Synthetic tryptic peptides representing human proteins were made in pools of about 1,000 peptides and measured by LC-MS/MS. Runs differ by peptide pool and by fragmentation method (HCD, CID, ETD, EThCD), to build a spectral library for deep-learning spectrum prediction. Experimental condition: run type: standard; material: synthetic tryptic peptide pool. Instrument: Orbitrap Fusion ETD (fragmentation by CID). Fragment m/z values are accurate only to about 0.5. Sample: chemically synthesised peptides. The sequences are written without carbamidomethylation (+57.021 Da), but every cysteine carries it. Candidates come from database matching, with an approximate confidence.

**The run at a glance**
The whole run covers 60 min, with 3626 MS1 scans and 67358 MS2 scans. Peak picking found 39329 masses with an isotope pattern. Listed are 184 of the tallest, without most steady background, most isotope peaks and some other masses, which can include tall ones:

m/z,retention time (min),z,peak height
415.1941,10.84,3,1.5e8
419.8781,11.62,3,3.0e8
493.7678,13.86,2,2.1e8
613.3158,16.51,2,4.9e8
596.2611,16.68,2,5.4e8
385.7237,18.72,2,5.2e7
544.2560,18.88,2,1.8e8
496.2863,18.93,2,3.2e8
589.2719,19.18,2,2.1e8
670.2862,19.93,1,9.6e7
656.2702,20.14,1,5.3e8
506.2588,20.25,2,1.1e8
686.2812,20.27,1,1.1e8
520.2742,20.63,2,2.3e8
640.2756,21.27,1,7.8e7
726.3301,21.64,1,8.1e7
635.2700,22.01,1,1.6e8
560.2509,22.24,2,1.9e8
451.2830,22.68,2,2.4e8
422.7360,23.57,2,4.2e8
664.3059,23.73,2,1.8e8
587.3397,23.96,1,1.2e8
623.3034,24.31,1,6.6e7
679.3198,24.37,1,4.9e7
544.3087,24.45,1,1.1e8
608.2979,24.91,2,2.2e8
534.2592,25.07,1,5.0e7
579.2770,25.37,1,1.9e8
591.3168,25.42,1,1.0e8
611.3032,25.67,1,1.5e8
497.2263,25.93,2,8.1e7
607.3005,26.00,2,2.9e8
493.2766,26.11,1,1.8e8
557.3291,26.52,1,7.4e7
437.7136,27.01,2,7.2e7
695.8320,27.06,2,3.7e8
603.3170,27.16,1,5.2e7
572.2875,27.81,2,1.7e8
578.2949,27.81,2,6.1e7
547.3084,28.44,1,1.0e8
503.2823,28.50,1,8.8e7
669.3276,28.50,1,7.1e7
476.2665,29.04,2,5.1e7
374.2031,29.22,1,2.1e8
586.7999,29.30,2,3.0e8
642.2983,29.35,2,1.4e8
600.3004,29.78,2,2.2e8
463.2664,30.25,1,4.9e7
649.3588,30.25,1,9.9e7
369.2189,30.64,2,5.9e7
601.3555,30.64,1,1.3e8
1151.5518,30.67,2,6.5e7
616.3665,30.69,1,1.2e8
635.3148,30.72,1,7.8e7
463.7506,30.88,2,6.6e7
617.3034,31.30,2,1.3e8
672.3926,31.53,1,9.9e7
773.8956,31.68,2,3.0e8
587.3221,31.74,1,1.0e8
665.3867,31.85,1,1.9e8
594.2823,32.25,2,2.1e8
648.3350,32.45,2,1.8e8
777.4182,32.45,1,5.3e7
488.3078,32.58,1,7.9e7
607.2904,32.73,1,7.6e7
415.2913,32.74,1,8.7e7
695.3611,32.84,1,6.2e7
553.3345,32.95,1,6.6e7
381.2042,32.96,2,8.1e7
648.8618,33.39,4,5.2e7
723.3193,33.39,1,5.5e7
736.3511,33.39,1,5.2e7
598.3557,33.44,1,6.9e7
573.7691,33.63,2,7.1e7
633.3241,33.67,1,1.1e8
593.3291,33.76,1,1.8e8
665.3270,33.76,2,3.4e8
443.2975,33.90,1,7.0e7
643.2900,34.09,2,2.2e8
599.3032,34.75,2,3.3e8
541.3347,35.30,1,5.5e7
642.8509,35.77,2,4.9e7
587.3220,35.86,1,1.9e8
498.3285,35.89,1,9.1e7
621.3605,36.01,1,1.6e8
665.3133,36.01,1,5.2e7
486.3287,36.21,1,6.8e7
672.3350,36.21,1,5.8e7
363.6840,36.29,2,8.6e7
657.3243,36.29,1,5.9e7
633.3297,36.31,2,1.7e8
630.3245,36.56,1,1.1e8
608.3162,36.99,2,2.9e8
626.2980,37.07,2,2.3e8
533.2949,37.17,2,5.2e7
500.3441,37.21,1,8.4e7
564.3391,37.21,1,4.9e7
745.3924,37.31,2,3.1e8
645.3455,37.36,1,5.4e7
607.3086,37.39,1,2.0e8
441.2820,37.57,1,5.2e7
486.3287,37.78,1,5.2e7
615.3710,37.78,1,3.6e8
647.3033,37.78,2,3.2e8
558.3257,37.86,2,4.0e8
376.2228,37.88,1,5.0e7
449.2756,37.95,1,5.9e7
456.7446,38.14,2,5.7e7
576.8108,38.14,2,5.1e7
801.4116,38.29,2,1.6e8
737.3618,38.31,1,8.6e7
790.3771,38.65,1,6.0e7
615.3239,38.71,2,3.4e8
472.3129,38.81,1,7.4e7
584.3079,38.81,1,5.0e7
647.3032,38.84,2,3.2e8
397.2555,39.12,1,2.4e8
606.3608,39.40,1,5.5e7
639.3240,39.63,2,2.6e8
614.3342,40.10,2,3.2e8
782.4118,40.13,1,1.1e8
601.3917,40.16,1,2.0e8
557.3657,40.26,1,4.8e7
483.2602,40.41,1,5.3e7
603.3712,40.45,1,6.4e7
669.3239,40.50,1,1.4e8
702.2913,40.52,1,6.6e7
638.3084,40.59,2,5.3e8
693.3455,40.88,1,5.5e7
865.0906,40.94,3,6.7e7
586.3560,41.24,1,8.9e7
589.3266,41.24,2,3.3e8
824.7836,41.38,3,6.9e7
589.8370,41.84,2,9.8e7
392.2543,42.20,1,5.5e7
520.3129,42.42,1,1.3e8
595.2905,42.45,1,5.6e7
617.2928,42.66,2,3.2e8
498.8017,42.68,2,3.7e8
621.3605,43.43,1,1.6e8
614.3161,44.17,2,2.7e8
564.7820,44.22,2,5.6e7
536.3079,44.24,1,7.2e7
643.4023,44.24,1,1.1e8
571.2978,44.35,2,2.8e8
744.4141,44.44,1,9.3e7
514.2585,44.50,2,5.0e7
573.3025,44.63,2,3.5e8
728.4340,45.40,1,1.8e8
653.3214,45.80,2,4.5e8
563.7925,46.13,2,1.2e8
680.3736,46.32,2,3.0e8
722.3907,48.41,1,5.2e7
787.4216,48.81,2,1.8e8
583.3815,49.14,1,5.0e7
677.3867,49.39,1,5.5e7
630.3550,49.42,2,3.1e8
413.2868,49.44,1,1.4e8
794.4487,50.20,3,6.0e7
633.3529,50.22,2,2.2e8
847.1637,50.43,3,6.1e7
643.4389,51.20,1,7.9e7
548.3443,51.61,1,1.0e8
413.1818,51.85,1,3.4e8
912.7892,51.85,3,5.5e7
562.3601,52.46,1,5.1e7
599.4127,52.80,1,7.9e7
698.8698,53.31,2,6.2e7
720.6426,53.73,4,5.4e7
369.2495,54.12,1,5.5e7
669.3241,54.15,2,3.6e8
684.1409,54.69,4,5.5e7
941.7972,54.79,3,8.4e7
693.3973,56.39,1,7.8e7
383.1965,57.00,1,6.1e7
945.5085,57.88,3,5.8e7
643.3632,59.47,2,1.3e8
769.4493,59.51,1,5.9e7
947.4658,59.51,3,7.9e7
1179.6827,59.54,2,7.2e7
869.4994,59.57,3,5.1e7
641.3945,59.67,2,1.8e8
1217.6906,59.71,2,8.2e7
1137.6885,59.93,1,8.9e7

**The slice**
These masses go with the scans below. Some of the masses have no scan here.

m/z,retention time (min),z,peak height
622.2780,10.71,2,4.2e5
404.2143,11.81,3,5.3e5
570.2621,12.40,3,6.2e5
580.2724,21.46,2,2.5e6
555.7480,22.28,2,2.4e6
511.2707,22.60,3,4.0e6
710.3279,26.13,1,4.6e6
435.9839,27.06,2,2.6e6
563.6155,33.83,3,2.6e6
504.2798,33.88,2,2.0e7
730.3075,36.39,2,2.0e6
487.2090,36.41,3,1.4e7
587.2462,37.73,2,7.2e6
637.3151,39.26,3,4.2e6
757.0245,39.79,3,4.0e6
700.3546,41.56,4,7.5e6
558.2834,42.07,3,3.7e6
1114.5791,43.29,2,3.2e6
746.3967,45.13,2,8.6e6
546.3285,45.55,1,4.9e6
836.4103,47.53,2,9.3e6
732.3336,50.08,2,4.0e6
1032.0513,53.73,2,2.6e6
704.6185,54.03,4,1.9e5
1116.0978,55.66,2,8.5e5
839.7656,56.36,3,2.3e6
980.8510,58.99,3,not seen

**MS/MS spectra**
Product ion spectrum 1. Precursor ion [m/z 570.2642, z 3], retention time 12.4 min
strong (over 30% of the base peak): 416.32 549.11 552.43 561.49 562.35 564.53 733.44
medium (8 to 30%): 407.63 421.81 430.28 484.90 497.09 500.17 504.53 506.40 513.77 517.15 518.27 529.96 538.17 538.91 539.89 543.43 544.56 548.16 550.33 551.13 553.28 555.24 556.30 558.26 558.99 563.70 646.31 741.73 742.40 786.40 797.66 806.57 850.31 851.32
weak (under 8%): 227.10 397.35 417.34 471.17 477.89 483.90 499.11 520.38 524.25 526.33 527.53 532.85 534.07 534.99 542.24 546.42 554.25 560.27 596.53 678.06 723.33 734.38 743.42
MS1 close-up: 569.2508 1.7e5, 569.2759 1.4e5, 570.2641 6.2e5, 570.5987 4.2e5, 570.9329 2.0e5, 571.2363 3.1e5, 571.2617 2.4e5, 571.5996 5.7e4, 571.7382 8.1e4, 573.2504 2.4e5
Leading candidate: PEQKNYVGM(ox)QNCPK
Confidence: 99%
Other candidates: none found
Labelled peaks: 397.35 -> y6++ | 430.28 -> b7++ | 500.17 -> y4-H2O | 518.27 -> y4 | 538.17 -> y13+++ | 564.53 -> precursor-H2O+++ | 596.53 -> b10++ | 646.31 -> y5 | 678.06 -> y11++ | 733.44 -> b12++ | 741.73 -> y12++ | 806.57 -> y13++ | 850.31 -> y7 | 851.32 -> y7 isotope

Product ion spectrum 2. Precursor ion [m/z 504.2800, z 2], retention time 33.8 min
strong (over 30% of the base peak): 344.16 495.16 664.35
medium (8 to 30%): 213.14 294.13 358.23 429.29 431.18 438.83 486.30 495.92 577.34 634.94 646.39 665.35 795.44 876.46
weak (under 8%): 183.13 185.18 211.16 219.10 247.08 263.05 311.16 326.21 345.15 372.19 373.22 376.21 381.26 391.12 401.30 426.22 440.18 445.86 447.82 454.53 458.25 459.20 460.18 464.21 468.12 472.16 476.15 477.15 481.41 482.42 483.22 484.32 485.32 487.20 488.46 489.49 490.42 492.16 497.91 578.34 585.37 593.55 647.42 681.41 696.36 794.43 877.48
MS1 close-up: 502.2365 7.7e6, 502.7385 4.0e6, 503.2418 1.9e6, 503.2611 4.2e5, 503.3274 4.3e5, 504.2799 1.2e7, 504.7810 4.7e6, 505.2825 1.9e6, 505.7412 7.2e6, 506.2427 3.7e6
Leading candidate: VLNHLSPDL
Confidence: 99%
Other candidates: none found
Labelled peaks: 185.18 -> a2 | 213.14 -> b2 | 247.08 -> y2 | 326.21 -> y3-H2O | 344.16 -> y3 | 431.18 -> y4 | 438.83 -> b8++ | 464.21 -> b4 | 495.16 -> precursor-H2O++ | 577.34 -> b5 | 578.34 -> b5 isotope | 646.39 -> b6-H2O | 664.35 -> b6 | 665.35 -> b6 isotope | 681.41 -> y6 | 795.44 -> y7 | 876.46 -> b8 | 877.48 -> b8 isotope

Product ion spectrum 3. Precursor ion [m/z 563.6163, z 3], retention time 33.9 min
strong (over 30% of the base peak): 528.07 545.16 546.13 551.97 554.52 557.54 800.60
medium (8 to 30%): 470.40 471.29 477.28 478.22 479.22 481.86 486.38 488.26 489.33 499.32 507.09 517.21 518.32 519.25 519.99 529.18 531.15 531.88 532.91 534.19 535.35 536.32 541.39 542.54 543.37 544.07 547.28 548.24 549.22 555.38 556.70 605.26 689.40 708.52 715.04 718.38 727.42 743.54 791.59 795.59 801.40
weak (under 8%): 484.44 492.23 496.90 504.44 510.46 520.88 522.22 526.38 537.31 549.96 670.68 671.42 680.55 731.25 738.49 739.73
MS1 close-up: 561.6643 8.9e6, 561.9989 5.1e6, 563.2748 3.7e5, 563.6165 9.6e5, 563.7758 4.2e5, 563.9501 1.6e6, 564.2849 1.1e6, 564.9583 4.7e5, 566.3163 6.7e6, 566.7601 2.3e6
Leading candidate: LHIDM(ox)TPFLKESGNA
Confidence: 99%
Other candidates: none found
Labelled peaks: 481.86 -> y9++ | 486.38 -> b8++ | 557.54 -> precursor-H2O+++ | 605.26 -> y6 | 671.42 -> b11++ | 715.04 -> b12++ | 718.38 -> y7 | 727.42 -> b6 | 743.54 -> b13++ | 800.60 -> b14++

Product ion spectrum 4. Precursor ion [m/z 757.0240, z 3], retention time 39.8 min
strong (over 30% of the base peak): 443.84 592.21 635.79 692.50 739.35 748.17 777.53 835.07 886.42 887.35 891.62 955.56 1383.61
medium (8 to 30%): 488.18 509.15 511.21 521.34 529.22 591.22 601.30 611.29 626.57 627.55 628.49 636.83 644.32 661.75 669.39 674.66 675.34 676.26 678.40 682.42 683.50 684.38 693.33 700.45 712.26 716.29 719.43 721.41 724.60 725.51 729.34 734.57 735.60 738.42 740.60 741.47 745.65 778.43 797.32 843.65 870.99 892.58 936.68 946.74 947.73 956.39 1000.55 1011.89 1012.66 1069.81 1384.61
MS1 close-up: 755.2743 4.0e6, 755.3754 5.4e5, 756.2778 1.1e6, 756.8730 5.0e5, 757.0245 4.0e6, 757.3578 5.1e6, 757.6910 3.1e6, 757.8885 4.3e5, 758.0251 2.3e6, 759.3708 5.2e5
Leading candidate: MDIQLDPARDDLPLM(ox)ANTSH
Confidence: 99%
Other candidates: none found
Labelled peaks: 443.84 -> y8++ | 488.18 -> b4 | 511.21 -> y5-H2O | 529.22 -> y5 | 601.30 -> b5 | 635.79 -> b11++ | 675.34 -> y18+++ | 676.26 -> y6 | 683.50 -> b12-H2O++ | 692.50 -> b12++ | 716.29 -> b6 | 729.34 -> y13++ | 777.53 -> y14++ | 797.32 -> b14++ | 835.07 -> y15++ | 870.99 -> b15++ | 886.42 -> y8 | 887.35 -> y8 isotope | 891.62 -> y16++ | 955.56 -> y17++ | 1011.89 -> y18++ | 1069.81 -> y19++ | 1383.61 -> b12 | 1384.61 -> b12 isotope

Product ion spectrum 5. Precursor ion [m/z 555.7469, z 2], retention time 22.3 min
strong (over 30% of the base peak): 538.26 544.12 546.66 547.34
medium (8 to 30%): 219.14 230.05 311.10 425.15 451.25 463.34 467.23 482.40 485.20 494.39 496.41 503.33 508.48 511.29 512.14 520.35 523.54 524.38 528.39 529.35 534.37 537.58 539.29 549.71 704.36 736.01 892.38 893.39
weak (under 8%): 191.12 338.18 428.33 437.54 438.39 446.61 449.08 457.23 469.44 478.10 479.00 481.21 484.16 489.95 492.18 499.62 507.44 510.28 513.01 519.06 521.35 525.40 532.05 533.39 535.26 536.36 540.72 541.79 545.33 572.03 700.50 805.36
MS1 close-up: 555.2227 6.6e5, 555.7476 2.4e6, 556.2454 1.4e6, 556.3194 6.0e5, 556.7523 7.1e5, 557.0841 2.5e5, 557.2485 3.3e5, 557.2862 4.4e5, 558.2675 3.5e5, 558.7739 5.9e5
Leading candidate: AFSTCSSHLT
Confidence: 80%
Other candidates: AFSTCSSHIT 15%
Labelled peaks (first sequence): 191.12 -> a2 | 219.14 -> b2 | 457.23 -> y4 | 496.41 -> b9++ | 520.35 -> y9++ | 544.12 -> y5 | 546.66 -> precursor-H2O++ | 704.36 -> y6 | 805.36 -> y7 | 892.38 -> y8 | 893.39 -> y8 isotope

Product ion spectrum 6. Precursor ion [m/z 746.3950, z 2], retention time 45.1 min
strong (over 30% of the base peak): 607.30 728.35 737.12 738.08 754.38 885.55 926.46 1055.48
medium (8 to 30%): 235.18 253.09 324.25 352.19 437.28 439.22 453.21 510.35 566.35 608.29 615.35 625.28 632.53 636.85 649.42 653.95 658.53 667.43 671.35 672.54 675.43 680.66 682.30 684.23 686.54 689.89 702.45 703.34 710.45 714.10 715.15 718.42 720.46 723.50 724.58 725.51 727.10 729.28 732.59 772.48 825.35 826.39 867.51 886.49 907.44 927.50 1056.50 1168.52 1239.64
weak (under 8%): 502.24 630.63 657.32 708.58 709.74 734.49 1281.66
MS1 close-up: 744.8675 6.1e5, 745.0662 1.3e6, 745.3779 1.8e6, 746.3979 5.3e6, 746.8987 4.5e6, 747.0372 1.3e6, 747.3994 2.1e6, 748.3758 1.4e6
Leading candidate: LPILETAFPAGEPH
Confidence: 99%
Other candidates: none found
Labelled peaks: 235.18 -> y2-H2O | 253.09 -> y2 | 324.25 -> b3 | 437.28 -> b4 | 439.22 -> y4 | 510.35 -> y5 | 566.35 -> b5 | 607.30 -> y6 | 608.29 -> y6 isotope | 649.42 -> b6-H2O | 667.43 -> b6 | 689.89 -> y13++ | 710.45 -> a7 | 720.46 -> b7-H2O | 737.12 -> precursor-H2O++ | 754.38 -> y7 | 825.35 -> y8 | 826.39 -> y8 isotope | 867.51 -> b8-H2O | 885.55 -> b8 | 886.49 -> b8 isotope | 926.46 -> y9 | 927.50 -> y9 isotope | 1055.48 -> y10 | 1056.50 -> y10 isotope | 1168.52 -> y11 | 1239.64 -> b12 | 1281.66 -> y12

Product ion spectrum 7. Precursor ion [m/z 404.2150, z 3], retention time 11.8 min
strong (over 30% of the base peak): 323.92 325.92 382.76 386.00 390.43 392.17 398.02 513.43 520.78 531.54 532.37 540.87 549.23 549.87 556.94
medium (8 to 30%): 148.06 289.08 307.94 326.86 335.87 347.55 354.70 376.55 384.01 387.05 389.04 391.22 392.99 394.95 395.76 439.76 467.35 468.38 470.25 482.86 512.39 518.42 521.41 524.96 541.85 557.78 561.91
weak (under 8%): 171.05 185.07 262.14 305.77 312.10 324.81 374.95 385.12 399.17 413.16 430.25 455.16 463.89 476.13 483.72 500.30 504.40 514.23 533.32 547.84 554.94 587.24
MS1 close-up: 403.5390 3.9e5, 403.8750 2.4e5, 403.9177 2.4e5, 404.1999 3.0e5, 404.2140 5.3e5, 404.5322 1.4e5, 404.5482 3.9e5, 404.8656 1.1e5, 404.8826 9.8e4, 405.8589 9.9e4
Leading candidate: IGNQQSLAHSR
Confidence: 99%
Other candidates: none found
Labelled peaks: 171.05 -> b2 | 335.87 -> y6++ | 413.16 -> b4 | 463.89 -> y8++ | 470.25 -> y4 | 520.78 -> y9++ | 549.23 -> y10++

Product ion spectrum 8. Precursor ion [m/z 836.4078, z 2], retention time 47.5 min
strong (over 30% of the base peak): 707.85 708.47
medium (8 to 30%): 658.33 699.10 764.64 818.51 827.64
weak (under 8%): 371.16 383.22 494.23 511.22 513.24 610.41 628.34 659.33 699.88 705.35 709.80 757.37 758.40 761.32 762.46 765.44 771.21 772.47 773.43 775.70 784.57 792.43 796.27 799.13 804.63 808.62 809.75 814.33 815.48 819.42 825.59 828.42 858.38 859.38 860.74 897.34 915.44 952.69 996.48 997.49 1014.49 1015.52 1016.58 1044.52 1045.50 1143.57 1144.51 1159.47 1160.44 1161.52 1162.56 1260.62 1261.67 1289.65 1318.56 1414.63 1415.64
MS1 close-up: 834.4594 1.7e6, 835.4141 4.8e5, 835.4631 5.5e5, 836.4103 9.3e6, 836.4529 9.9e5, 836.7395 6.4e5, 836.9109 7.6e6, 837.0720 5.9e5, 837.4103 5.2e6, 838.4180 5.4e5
Leading candidate: GSLPGTDWTVFQINH
Confidence: 99%
Other candidates: none found
Labelled peaks: 383.22 -> y3 | 494.23 -> y4-NH3 | 511.22 -> y4 | 513.24 -> b6 | 628.34 -> b7 | 658.33 -> y5 | 699.10 -> y12-H2O++ | 707.85 -> y12++ | 757.37 -> y6 | 758.40 -> y6 isotope | 764.64 -> y13++ | 796.27 -> b8-H2O | 814.33 -> b8 | 815.48 -> b8 isotope | 827.64 -> precursor-H2O++ | 858.38 -> y7 | 859.38 -> y7 isotope | 897.34 -> b9-H2O | 915.44 -> b9 | 996.48 -> b10-H2O | 997.49 -> b10-H2O isotope | 1014.49 -> b10 | 1015.52 -> b10 isotope | 1044.52 -> y8 | 1045.50 -> y8 isotope | 1143.57 -> b11-H2O | 1144.51 -> b11-H2O isotope | 1159.47 -> y9 | 1160.44 -> y9 isotope | 1161.52 -> b11 | 1162.56 -> b11 isotope | 1289.65 -> b12 | 1414.63 -> y12 | 1415.64 -> y12 isotope

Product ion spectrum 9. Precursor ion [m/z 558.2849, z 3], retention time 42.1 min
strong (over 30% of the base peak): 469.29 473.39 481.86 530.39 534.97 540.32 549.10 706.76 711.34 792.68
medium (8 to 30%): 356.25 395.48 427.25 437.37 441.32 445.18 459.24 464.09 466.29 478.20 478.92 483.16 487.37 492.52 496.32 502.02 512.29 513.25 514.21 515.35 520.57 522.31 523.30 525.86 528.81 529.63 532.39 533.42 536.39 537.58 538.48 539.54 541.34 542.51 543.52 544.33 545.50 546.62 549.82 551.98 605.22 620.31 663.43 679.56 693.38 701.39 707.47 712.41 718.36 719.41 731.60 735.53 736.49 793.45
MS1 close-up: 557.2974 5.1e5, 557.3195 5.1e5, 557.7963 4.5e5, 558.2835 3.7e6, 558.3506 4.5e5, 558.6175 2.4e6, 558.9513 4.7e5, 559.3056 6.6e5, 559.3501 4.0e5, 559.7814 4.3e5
Relative to scan 3, the neutral mass is about 15.99 Da lighter. Shared peaks include that scan's y6, y7 and y9++. Moved by the same mass, divided by the ion's charge: that scan's b6 to 711.34, b8++ to 478.20, b11++ to 663.43, b12++ to 706.76, b13++ to 735.53.
Leading candidate: LHIDMTPFLKESGNA
Confidence: 99%
Other candidates: none found
Labelled peaks: 478.20 -> b8++ | 481.86 -> y9++ | 532.39 -> y10++ | 534.97 -> b9++ | 605.22 -> y6 | 663.43 -> b11++ | 706.76 -> b12++ | 711.34 -> b6 | 712.41 -> b6 isotope | 718.36 -> y7 | 735.53 -> b13++ | 792.68 -> b14++

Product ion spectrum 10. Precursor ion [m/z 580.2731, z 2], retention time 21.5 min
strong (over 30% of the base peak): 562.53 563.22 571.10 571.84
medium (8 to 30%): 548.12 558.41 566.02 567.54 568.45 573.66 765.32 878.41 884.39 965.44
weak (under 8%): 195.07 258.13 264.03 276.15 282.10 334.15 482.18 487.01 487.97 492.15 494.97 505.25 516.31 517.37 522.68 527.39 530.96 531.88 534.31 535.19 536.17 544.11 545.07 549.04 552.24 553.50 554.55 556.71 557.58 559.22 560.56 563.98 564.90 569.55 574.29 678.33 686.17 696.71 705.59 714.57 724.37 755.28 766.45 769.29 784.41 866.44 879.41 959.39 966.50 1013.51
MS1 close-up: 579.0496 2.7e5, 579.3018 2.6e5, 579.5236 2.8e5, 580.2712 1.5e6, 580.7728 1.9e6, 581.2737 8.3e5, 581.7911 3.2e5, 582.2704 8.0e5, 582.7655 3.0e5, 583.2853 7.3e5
Leading candidate: GHSLSWTDEK
Confidence: 99%
Other candidates: none found
Labelled peaks: 195.07 -> b2 | 258.13 -> y2-H2O | 264.03 -> b3-H2O | 276.15 -> y2 | 282.10 -> b3 | 482.18 -> b5 | 492.15 -> y4 | 571.10 -> precursor-H2O++ | 678.33 -> y5 | 765.32 -> y6 | 766.45 -> y6 isotope | 769.29 -> b7 | 866.44 -> b8-H2O | 878.41 -> y7 | 879.41 -> y7 isotope | 884.39 -> b8 | 965.44 -> y8 | 966.50 -> y8 isotope | 1013.51 -> b9

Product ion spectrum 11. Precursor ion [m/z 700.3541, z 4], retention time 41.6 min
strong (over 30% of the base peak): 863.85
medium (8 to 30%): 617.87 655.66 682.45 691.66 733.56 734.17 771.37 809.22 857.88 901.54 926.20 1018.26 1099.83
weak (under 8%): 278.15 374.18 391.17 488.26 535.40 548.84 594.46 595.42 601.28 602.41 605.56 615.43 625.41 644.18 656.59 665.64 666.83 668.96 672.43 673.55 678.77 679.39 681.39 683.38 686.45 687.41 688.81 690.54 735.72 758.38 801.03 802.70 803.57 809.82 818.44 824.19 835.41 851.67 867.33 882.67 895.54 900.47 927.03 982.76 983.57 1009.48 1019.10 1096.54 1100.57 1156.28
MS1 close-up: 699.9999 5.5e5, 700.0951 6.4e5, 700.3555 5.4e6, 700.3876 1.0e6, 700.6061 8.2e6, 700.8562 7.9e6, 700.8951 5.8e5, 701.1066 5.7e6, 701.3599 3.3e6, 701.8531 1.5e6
Leading candidate: PIYNLYAISCHSGILSGGHYITYAK
Confidence: 99%
Other candidates: none found
Labelled peaks: 374.18 -> b3 | 488.26 -> b4 | 601.28 -> b5 | 602.41 -> b5 isotope | 617.87 -> y17+++ | 655.66 -> y18+++ | 690.54 -> y13++ | 733.56 -> y20+++ | 734.17 -> y14++ | 758.38 -> y6 | 771.37 -> y21+++ | 809.22 -> y22+++ | 818.44 -> b7-NH3 | 835.41 -> b7 | 863.85 -> y23+++ | 882.67 -> y16++ | 901.54 -> y24+++ | 926.20 -> y17++ | 1009.48 -> y9 | 1018.26 -> y19++ | 1096.54 -> y10 | 1099.83 -> y20++ | 1156.28 -> y21++

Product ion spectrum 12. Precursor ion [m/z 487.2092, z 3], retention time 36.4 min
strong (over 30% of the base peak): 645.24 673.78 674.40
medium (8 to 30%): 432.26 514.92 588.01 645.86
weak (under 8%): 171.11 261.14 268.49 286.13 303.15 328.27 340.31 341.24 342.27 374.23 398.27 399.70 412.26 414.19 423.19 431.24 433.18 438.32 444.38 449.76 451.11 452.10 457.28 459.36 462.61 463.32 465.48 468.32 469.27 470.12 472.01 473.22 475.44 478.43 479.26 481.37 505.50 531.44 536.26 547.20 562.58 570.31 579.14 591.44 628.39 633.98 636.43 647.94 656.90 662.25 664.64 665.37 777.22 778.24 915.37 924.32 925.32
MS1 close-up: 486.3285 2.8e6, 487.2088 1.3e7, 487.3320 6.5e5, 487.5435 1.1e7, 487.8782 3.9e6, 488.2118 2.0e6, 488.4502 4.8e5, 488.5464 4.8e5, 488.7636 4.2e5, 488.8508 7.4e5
Leading candidate: LGDIHFDDDEHF
Confidence: 99%
Other candidates: none found
Labelled peaks: 171.11 -> b2 | 286.13 -> b3 | 399.70 -> b7++ | 414.19 -> y3-H2O | 432.26 -> y3 | 433.18 -> y3 isotope | 457.28 -> b8++ | 462.61 -> y7++ | 514.92 -> b9++ | 536.26 -> b5 | 547.20 -> y4 | 588.01 -> y9++ | 645.24 -> y10++ | 647.94 -> b11++ | 662.25 -> y5 | 665.37 -> b6-H2O | 673.78 -> y11++ | 777.22 -> y6 | 778.24 -> y6 isotope | 924.32 -> y7 | 925.32 -> y7 isotope

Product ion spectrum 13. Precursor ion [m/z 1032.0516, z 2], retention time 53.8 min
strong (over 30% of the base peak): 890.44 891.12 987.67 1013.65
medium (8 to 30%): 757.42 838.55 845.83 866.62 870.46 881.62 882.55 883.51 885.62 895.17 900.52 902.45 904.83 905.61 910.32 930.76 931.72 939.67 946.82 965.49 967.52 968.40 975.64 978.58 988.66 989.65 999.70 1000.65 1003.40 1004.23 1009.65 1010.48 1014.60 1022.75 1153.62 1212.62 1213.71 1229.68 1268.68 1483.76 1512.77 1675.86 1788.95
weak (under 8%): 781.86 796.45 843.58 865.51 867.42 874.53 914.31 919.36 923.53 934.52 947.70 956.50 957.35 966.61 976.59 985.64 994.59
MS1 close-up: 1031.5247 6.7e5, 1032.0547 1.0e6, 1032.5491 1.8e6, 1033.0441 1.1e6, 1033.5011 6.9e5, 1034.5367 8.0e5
Leading candidate: GIIPQAPLHLLDEDYLGQA
Confidence: 90%
Other candidates: none found
Labelled peaks: 838.55 -> b15++ | 890.44 -> y16++ | 895.17 -> b16++ | 910.32 -> y8 | 923.53 -> b17++ | 987.67 -> b18++ | 994.59 -> y18-H2O++ | 1153.62 -> b11 | 1268.68 -> b12 | 1483.76 -> y13 | 1512.77 -> b14 | 1675.86 -> b15 | 1788.95 -> b16

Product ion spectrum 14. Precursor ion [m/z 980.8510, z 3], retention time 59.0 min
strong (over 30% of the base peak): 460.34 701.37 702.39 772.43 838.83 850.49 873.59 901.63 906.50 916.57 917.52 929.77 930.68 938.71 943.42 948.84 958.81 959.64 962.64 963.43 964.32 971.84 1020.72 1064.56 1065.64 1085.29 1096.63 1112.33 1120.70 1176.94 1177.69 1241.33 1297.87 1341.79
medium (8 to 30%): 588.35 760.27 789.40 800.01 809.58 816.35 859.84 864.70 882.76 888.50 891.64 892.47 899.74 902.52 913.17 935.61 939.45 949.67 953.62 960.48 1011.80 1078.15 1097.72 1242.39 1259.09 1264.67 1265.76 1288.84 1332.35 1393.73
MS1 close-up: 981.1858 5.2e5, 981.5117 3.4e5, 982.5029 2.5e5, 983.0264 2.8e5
Leading candidate: QILM(ox)EEKSPSFQLESLYEAIQLSLK
Confidence: 99%
Other candidates: none found
Labelled peaks: 460.34 -> y4 | 588.35 -> y5 | 701.37 -> y6 | 760.27 -> b6 | 772.43 -> y7 | 838.83 -> b14++ | 888.50 -> b7 | 891.64 -> y15++ | 901.63 -> y8 | 902.52 -> y8 isotope | 939.45 -> b16++ | 1020.72 -> b17++ | 1064.56 -> y9 | 1065.64 -> y9 isotope | 1085.29 -> b18++ | 1120.70 -> b19++ | 1176.94 -> b20++ | 1177.69 -> y10 | 1241.33 -> b21++ | 1264.67 -> y11 | 1288.84 -> b22-H2O++ | 1297.87 -> b22++ | 1332.35 -> b23-H2O++ | 1393.73 -> y12

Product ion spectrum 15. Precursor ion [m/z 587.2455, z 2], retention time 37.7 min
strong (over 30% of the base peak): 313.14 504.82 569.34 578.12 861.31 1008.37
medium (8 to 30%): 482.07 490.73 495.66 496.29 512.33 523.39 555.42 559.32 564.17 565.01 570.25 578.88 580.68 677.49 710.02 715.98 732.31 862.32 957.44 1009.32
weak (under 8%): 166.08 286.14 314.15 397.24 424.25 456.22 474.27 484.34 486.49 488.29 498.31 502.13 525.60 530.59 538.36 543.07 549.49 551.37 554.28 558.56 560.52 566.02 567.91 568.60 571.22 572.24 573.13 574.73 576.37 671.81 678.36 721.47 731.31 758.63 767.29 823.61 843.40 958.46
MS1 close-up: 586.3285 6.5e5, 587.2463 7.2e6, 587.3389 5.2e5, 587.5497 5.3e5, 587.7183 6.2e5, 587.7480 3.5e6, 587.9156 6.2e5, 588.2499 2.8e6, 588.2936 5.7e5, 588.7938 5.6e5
Leading candidate: SEGAHSYEFF
Confidence: 99%
Other candidates: none found
Labelled peaks: 166.08 -> y1 | 313.14 -> y2 | 424.25 -> y3-H2O | 482.07 -> b5 | 504.82 -> b9++ | 569.34 -> b6 | 570.25 -> b6 isotope | 578.12 -> precursor-H2O++ | 732.31 -> b7 | 843.40 -> b8-H2O | 861.31 -> b8 | 862.32 -> b8 isotope | 957.44 -> y8 | 958.46 -> y8 isotope | 1008.37 -> b9 | 1009.32 -> b9 isotope

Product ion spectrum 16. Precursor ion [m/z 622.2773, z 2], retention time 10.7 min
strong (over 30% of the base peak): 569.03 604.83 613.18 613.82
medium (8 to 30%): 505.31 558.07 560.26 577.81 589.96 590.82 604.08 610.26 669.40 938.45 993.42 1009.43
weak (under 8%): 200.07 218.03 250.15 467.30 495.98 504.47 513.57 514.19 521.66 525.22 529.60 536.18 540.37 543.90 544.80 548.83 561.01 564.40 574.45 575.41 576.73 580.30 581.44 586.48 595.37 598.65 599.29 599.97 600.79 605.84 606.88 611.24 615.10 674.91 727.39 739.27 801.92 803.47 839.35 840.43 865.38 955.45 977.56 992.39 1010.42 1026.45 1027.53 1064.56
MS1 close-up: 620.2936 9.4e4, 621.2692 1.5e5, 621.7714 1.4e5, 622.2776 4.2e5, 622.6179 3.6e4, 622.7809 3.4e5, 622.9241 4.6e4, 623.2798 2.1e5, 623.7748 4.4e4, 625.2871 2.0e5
Leading candidate: QGTCQGSHVAQA
Confidence: 99%
Other candidates: none found
Labelled peaks: 200.07 -> y2-H2O | 218.03 -> y2 | 525.22 -> y5 | 558.07 -> b5-NH3 or y11++ | 569.03 -> b11-H2O++ | 575.41 -> b5 | 577.81 -> b11++ | 595.37 -> y6-NH3 | 613.18 -> precursor-H2O++ | 669.40 -> y7 | 839.35 -> b8-NH3 | 938.45 -> b9-NH3 | 955.45 -> b9 | 1009.43 -> b10-NH3 | 1010.42 -> b10-NH3 isotope | 1026.45 -> b10 | 1027.53 -> b10 isotope

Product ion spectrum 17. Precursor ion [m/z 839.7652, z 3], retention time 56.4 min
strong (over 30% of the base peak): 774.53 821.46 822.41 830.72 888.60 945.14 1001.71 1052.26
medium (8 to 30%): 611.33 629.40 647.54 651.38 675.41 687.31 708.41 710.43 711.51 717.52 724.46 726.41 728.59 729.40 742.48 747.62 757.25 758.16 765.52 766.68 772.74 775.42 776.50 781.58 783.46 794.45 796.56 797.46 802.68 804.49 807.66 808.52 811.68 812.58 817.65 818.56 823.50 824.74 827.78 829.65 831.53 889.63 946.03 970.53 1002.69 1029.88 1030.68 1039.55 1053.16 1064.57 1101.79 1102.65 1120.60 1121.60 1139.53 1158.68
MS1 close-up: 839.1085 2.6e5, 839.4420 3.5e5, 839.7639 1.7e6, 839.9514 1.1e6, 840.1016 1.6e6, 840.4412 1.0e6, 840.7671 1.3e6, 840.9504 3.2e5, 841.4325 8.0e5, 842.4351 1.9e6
Leading candidate: MALVTLLVENGADVQAAAHGDFFK
Confidence: 90%
Other candidates: none found
Labelled peaks: 629.40 -> b6 | 717.52 -> y14++ | 724.46 -> b7-H2O | 742.48 -> b7 | 774.53 -> y15++ | 821.46 -> y7 | 888.60 -> y17++ | 945.14 -> y18++ | 970.53 -> b9 | 1001.71 -> y19++ | 1052.26 -> y20++ | 1101.79 -> y21++

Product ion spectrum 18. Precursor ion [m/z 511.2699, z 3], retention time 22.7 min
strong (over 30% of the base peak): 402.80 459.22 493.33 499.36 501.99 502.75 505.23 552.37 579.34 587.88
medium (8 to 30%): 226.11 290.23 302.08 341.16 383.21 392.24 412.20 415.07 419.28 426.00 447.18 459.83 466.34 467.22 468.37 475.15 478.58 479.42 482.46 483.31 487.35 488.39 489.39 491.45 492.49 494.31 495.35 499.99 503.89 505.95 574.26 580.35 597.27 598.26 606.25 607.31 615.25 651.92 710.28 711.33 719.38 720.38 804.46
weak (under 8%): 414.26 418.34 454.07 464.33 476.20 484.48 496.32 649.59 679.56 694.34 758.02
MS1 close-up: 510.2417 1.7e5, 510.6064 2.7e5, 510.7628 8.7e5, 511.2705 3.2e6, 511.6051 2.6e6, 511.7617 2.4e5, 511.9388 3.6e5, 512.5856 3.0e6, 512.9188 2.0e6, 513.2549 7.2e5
Leading candidate: QTGAAADIPQPAVRH
Confidence: 99%
Other candidates: none found
Labelled peaks: 341.16 -> b4-NH3 | 402.80 -> y7++ | 412.20 -> b5-NH3 | 459.22 -> y8++ | 464.33 -> y4-H2O | 482.46 -> y4 | 505.23 -> precursor-H2O+++ | 552.37 -> y10++ | 579.34 -> y5 | 580.35 -> y5 isotope | 587.88 -> y11++ | 615.25 -> b7 | 651.92 -> y13++ | 804.46 -> y7

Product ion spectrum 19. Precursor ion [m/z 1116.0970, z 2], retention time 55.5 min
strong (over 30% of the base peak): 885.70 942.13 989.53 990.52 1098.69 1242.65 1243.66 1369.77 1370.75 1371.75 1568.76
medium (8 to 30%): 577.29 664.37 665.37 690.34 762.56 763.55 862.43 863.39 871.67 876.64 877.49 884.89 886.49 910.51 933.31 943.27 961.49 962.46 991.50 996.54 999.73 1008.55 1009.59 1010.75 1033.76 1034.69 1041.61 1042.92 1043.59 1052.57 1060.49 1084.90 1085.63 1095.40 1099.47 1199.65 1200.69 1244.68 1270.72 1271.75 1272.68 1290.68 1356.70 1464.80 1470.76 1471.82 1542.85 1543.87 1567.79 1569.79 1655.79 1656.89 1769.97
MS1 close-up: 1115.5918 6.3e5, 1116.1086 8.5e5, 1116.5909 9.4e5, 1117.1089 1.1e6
Against scan 2, the neutral mass is about 1223.63 Da heavier. Shared peaks include that scan's b5 and b6. Moved by the same mass: that scan's y2 to 1470.76 (y14 here), y3 to 1567.79 (y15 here).
Leading candidate: VLNHLSPDLPLAVTANLIDSE
Confidence: 99%
Other candidates: none found
Labelled peaks: 577.29 -> b5 | 664.37 -> b6 | 690.34 -> y6 | 862.43 -> y8 | 961.49 -> y9 | 989.53 -> b9 | 1199.65 -> b11 | 1242.65 -> y12 | 1270.72 -> b12 | 1369.77 -> b13 | 1470.76 -> y14 | 1567.79 -> y15 | 1655.79 -> b16

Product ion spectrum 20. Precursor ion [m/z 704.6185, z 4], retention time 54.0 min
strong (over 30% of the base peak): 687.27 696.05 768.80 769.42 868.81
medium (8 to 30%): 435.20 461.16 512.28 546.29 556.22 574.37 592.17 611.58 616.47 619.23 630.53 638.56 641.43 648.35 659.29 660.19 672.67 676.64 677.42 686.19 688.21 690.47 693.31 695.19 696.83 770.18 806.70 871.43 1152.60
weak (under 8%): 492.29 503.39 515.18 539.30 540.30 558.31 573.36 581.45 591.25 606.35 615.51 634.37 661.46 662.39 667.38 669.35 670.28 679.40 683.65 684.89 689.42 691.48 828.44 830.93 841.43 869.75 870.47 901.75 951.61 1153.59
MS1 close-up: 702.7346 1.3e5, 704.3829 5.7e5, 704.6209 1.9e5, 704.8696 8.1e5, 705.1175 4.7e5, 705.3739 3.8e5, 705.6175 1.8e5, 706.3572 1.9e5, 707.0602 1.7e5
Leading candidate: unidentified

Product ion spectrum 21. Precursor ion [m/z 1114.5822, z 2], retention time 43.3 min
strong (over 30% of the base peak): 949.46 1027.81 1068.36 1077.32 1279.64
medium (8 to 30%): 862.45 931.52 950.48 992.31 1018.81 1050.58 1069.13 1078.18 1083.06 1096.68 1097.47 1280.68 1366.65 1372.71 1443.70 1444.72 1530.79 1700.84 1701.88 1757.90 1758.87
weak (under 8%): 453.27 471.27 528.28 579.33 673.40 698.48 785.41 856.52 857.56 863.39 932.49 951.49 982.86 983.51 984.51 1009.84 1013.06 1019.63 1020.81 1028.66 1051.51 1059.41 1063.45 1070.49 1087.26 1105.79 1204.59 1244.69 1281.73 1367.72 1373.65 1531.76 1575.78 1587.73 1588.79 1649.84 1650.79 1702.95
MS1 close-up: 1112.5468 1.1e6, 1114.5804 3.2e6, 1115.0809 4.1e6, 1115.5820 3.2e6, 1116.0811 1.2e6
Leading candidate: GASLLHPWSPPTQASGLGPQAVG
Confidence: 99%
Other candidates: none found
Labelled peaks: 453.27 -> y5-H2O | 471.27 -> y5 | 528.28 -> y6 | 579.33 -> b6 | 698.48 -> y8 | 785.41 -> y9 | 856.52 -> y10 | 857.56 -> y10 isotope | 862.45 -> b8 | 863.39 -> b8 isotope | 931.52 -> b9-H2O | 949.46 -> b9 | 992.31 -> b20++ | 1027.81 -> b21++ | 1050.58 -> y21++ | 1077.32 -> b22++ or y22-H2O++ | 1105.79 -> precursor-H2O++ | 1244.69 -> b12 | 1279.64 -> y14 | 1280.68 -> y14 isotope | 1366.65 -> y15 | 1367.72 -> y15 isotope | 1372.71 -> b13 | 1373.65 -> b13 isotope | 1443.70 -> b14 | 1444.72 -> b14 isotope | 1530.79 -> b15 | 1531.76 -> b15 isotope | 1587.73 -> b16 | 1588.79 -> b16 isotope | 1649.84 -> y17 | 1650.79 -> y17 isotope | 1700.84 -> b17 | 1701.88 -> b17 isotope | 1757.90 -> b18 | 1758.87 -> b18 isotope

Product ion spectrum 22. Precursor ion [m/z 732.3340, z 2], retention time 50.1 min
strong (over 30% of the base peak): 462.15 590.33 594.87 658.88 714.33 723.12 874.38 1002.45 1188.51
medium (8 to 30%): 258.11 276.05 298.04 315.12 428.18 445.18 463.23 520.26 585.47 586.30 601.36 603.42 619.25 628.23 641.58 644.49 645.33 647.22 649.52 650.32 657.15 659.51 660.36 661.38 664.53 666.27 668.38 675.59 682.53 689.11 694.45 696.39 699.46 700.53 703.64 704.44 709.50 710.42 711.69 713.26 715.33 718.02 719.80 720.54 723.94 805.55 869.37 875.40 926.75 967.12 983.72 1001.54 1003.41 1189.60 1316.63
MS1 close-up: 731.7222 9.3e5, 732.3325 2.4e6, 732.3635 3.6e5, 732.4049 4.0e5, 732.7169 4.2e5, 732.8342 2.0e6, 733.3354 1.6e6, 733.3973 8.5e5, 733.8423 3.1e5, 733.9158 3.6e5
Leading candidate: DIHDFVFQWQE
Confidence: 99%
Other candidates: none found
Labelled peaks: 258.11 -> y2-H2O | 276.05 -> y2 | 445.18 -> y3-NH3 | 462.15 -> y3 | 590.33 -> y4 | 594.87 -> b9++ | 628.23 -> b5 | 658.88 -> b10++ | 723.12 -> precursor-H2O++ | 874.38 -> b7 | 875.40 -> b7 isotope | 1002.45 -> b8 | 1003.41 -> b8 isotope | 1188.51 -> b9 | 1189.60 -> b9 isotope | 1316.63 -> b10

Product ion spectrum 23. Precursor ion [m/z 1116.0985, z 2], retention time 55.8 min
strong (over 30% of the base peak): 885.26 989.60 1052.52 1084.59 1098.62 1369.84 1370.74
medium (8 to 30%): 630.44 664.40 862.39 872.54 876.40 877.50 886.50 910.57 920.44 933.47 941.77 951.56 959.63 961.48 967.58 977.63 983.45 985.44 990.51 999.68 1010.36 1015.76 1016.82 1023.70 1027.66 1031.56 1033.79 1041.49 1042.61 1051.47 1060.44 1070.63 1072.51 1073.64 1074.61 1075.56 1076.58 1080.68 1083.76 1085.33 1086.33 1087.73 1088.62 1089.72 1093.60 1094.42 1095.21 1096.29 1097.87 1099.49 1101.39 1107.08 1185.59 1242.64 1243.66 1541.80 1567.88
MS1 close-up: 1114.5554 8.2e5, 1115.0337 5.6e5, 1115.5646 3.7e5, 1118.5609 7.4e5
Same precursor as scan 19 and at about the same time. The peaks in common include that scan's b6, b9, b13, y8, y9, y12 and y15.
Leading candidate: VLNHLSPDLPLAVTANLIDSE
Confidence: 99%
Other candidates: none found
Labelled peaks: 664.40 -> b6 | 862.39 -> y8 | 876.40 -> b8 | 885.26 -> b17++ | 961.48 -> y9 | 989.60 -> b9 | 990.51 -> b9 isotope | 1107.08 -> precursor-H2O++ | 1242.64 -> y12 | 1243.66 -> y12 isotope | 1369.84 -> b13 | 1370.74 -> b13 isotope | 1567.88 -> y15

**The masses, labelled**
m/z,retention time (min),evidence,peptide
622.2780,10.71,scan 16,QGTCQGSHVAQA
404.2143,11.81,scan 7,IGNQQSLAHSR
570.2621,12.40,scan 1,PEQKNYVGM(ox)QNCPK
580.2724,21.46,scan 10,GHSLSWTDEK
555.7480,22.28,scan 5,AFSTCSSHLT (I or L uncertain)
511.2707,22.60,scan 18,QTGAAADIPQPAVRH
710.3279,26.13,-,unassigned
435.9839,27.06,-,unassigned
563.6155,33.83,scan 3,LHIDM(ox)TPFLKESGNA
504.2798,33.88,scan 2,VLNHLSPDL
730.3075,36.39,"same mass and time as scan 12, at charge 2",LGDIHFDDDEHF
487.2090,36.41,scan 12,LGDIHFDDDEHF
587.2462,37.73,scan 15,SEGAHSYEFF
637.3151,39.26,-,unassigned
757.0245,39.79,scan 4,MDIQLDPARDDLPLM(ox)ANTSH
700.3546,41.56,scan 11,PIYNLYAISCHSGILSGGHYITYAK
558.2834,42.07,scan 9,LHIDMTPFLKESGNA
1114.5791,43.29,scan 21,GASLLHPWSPPTQASGLGPQAVG
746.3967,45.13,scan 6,LPILETAFPAGEPH
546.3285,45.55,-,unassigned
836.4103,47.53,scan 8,GSLPGTDWTVFQINH
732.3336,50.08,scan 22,DIHDFVFQWQE
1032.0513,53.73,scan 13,GIIPQAPLHLLDEDYLGQA
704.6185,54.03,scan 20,unassigned
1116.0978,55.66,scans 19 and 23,VLNHLSPDLPLAVTANLIDSE
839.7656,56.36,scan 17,MALVTLLVENGADVQAAAHGDFFK
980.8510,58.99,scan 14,QILM(ox)EEKSPSFQLESLYEAIQLSLK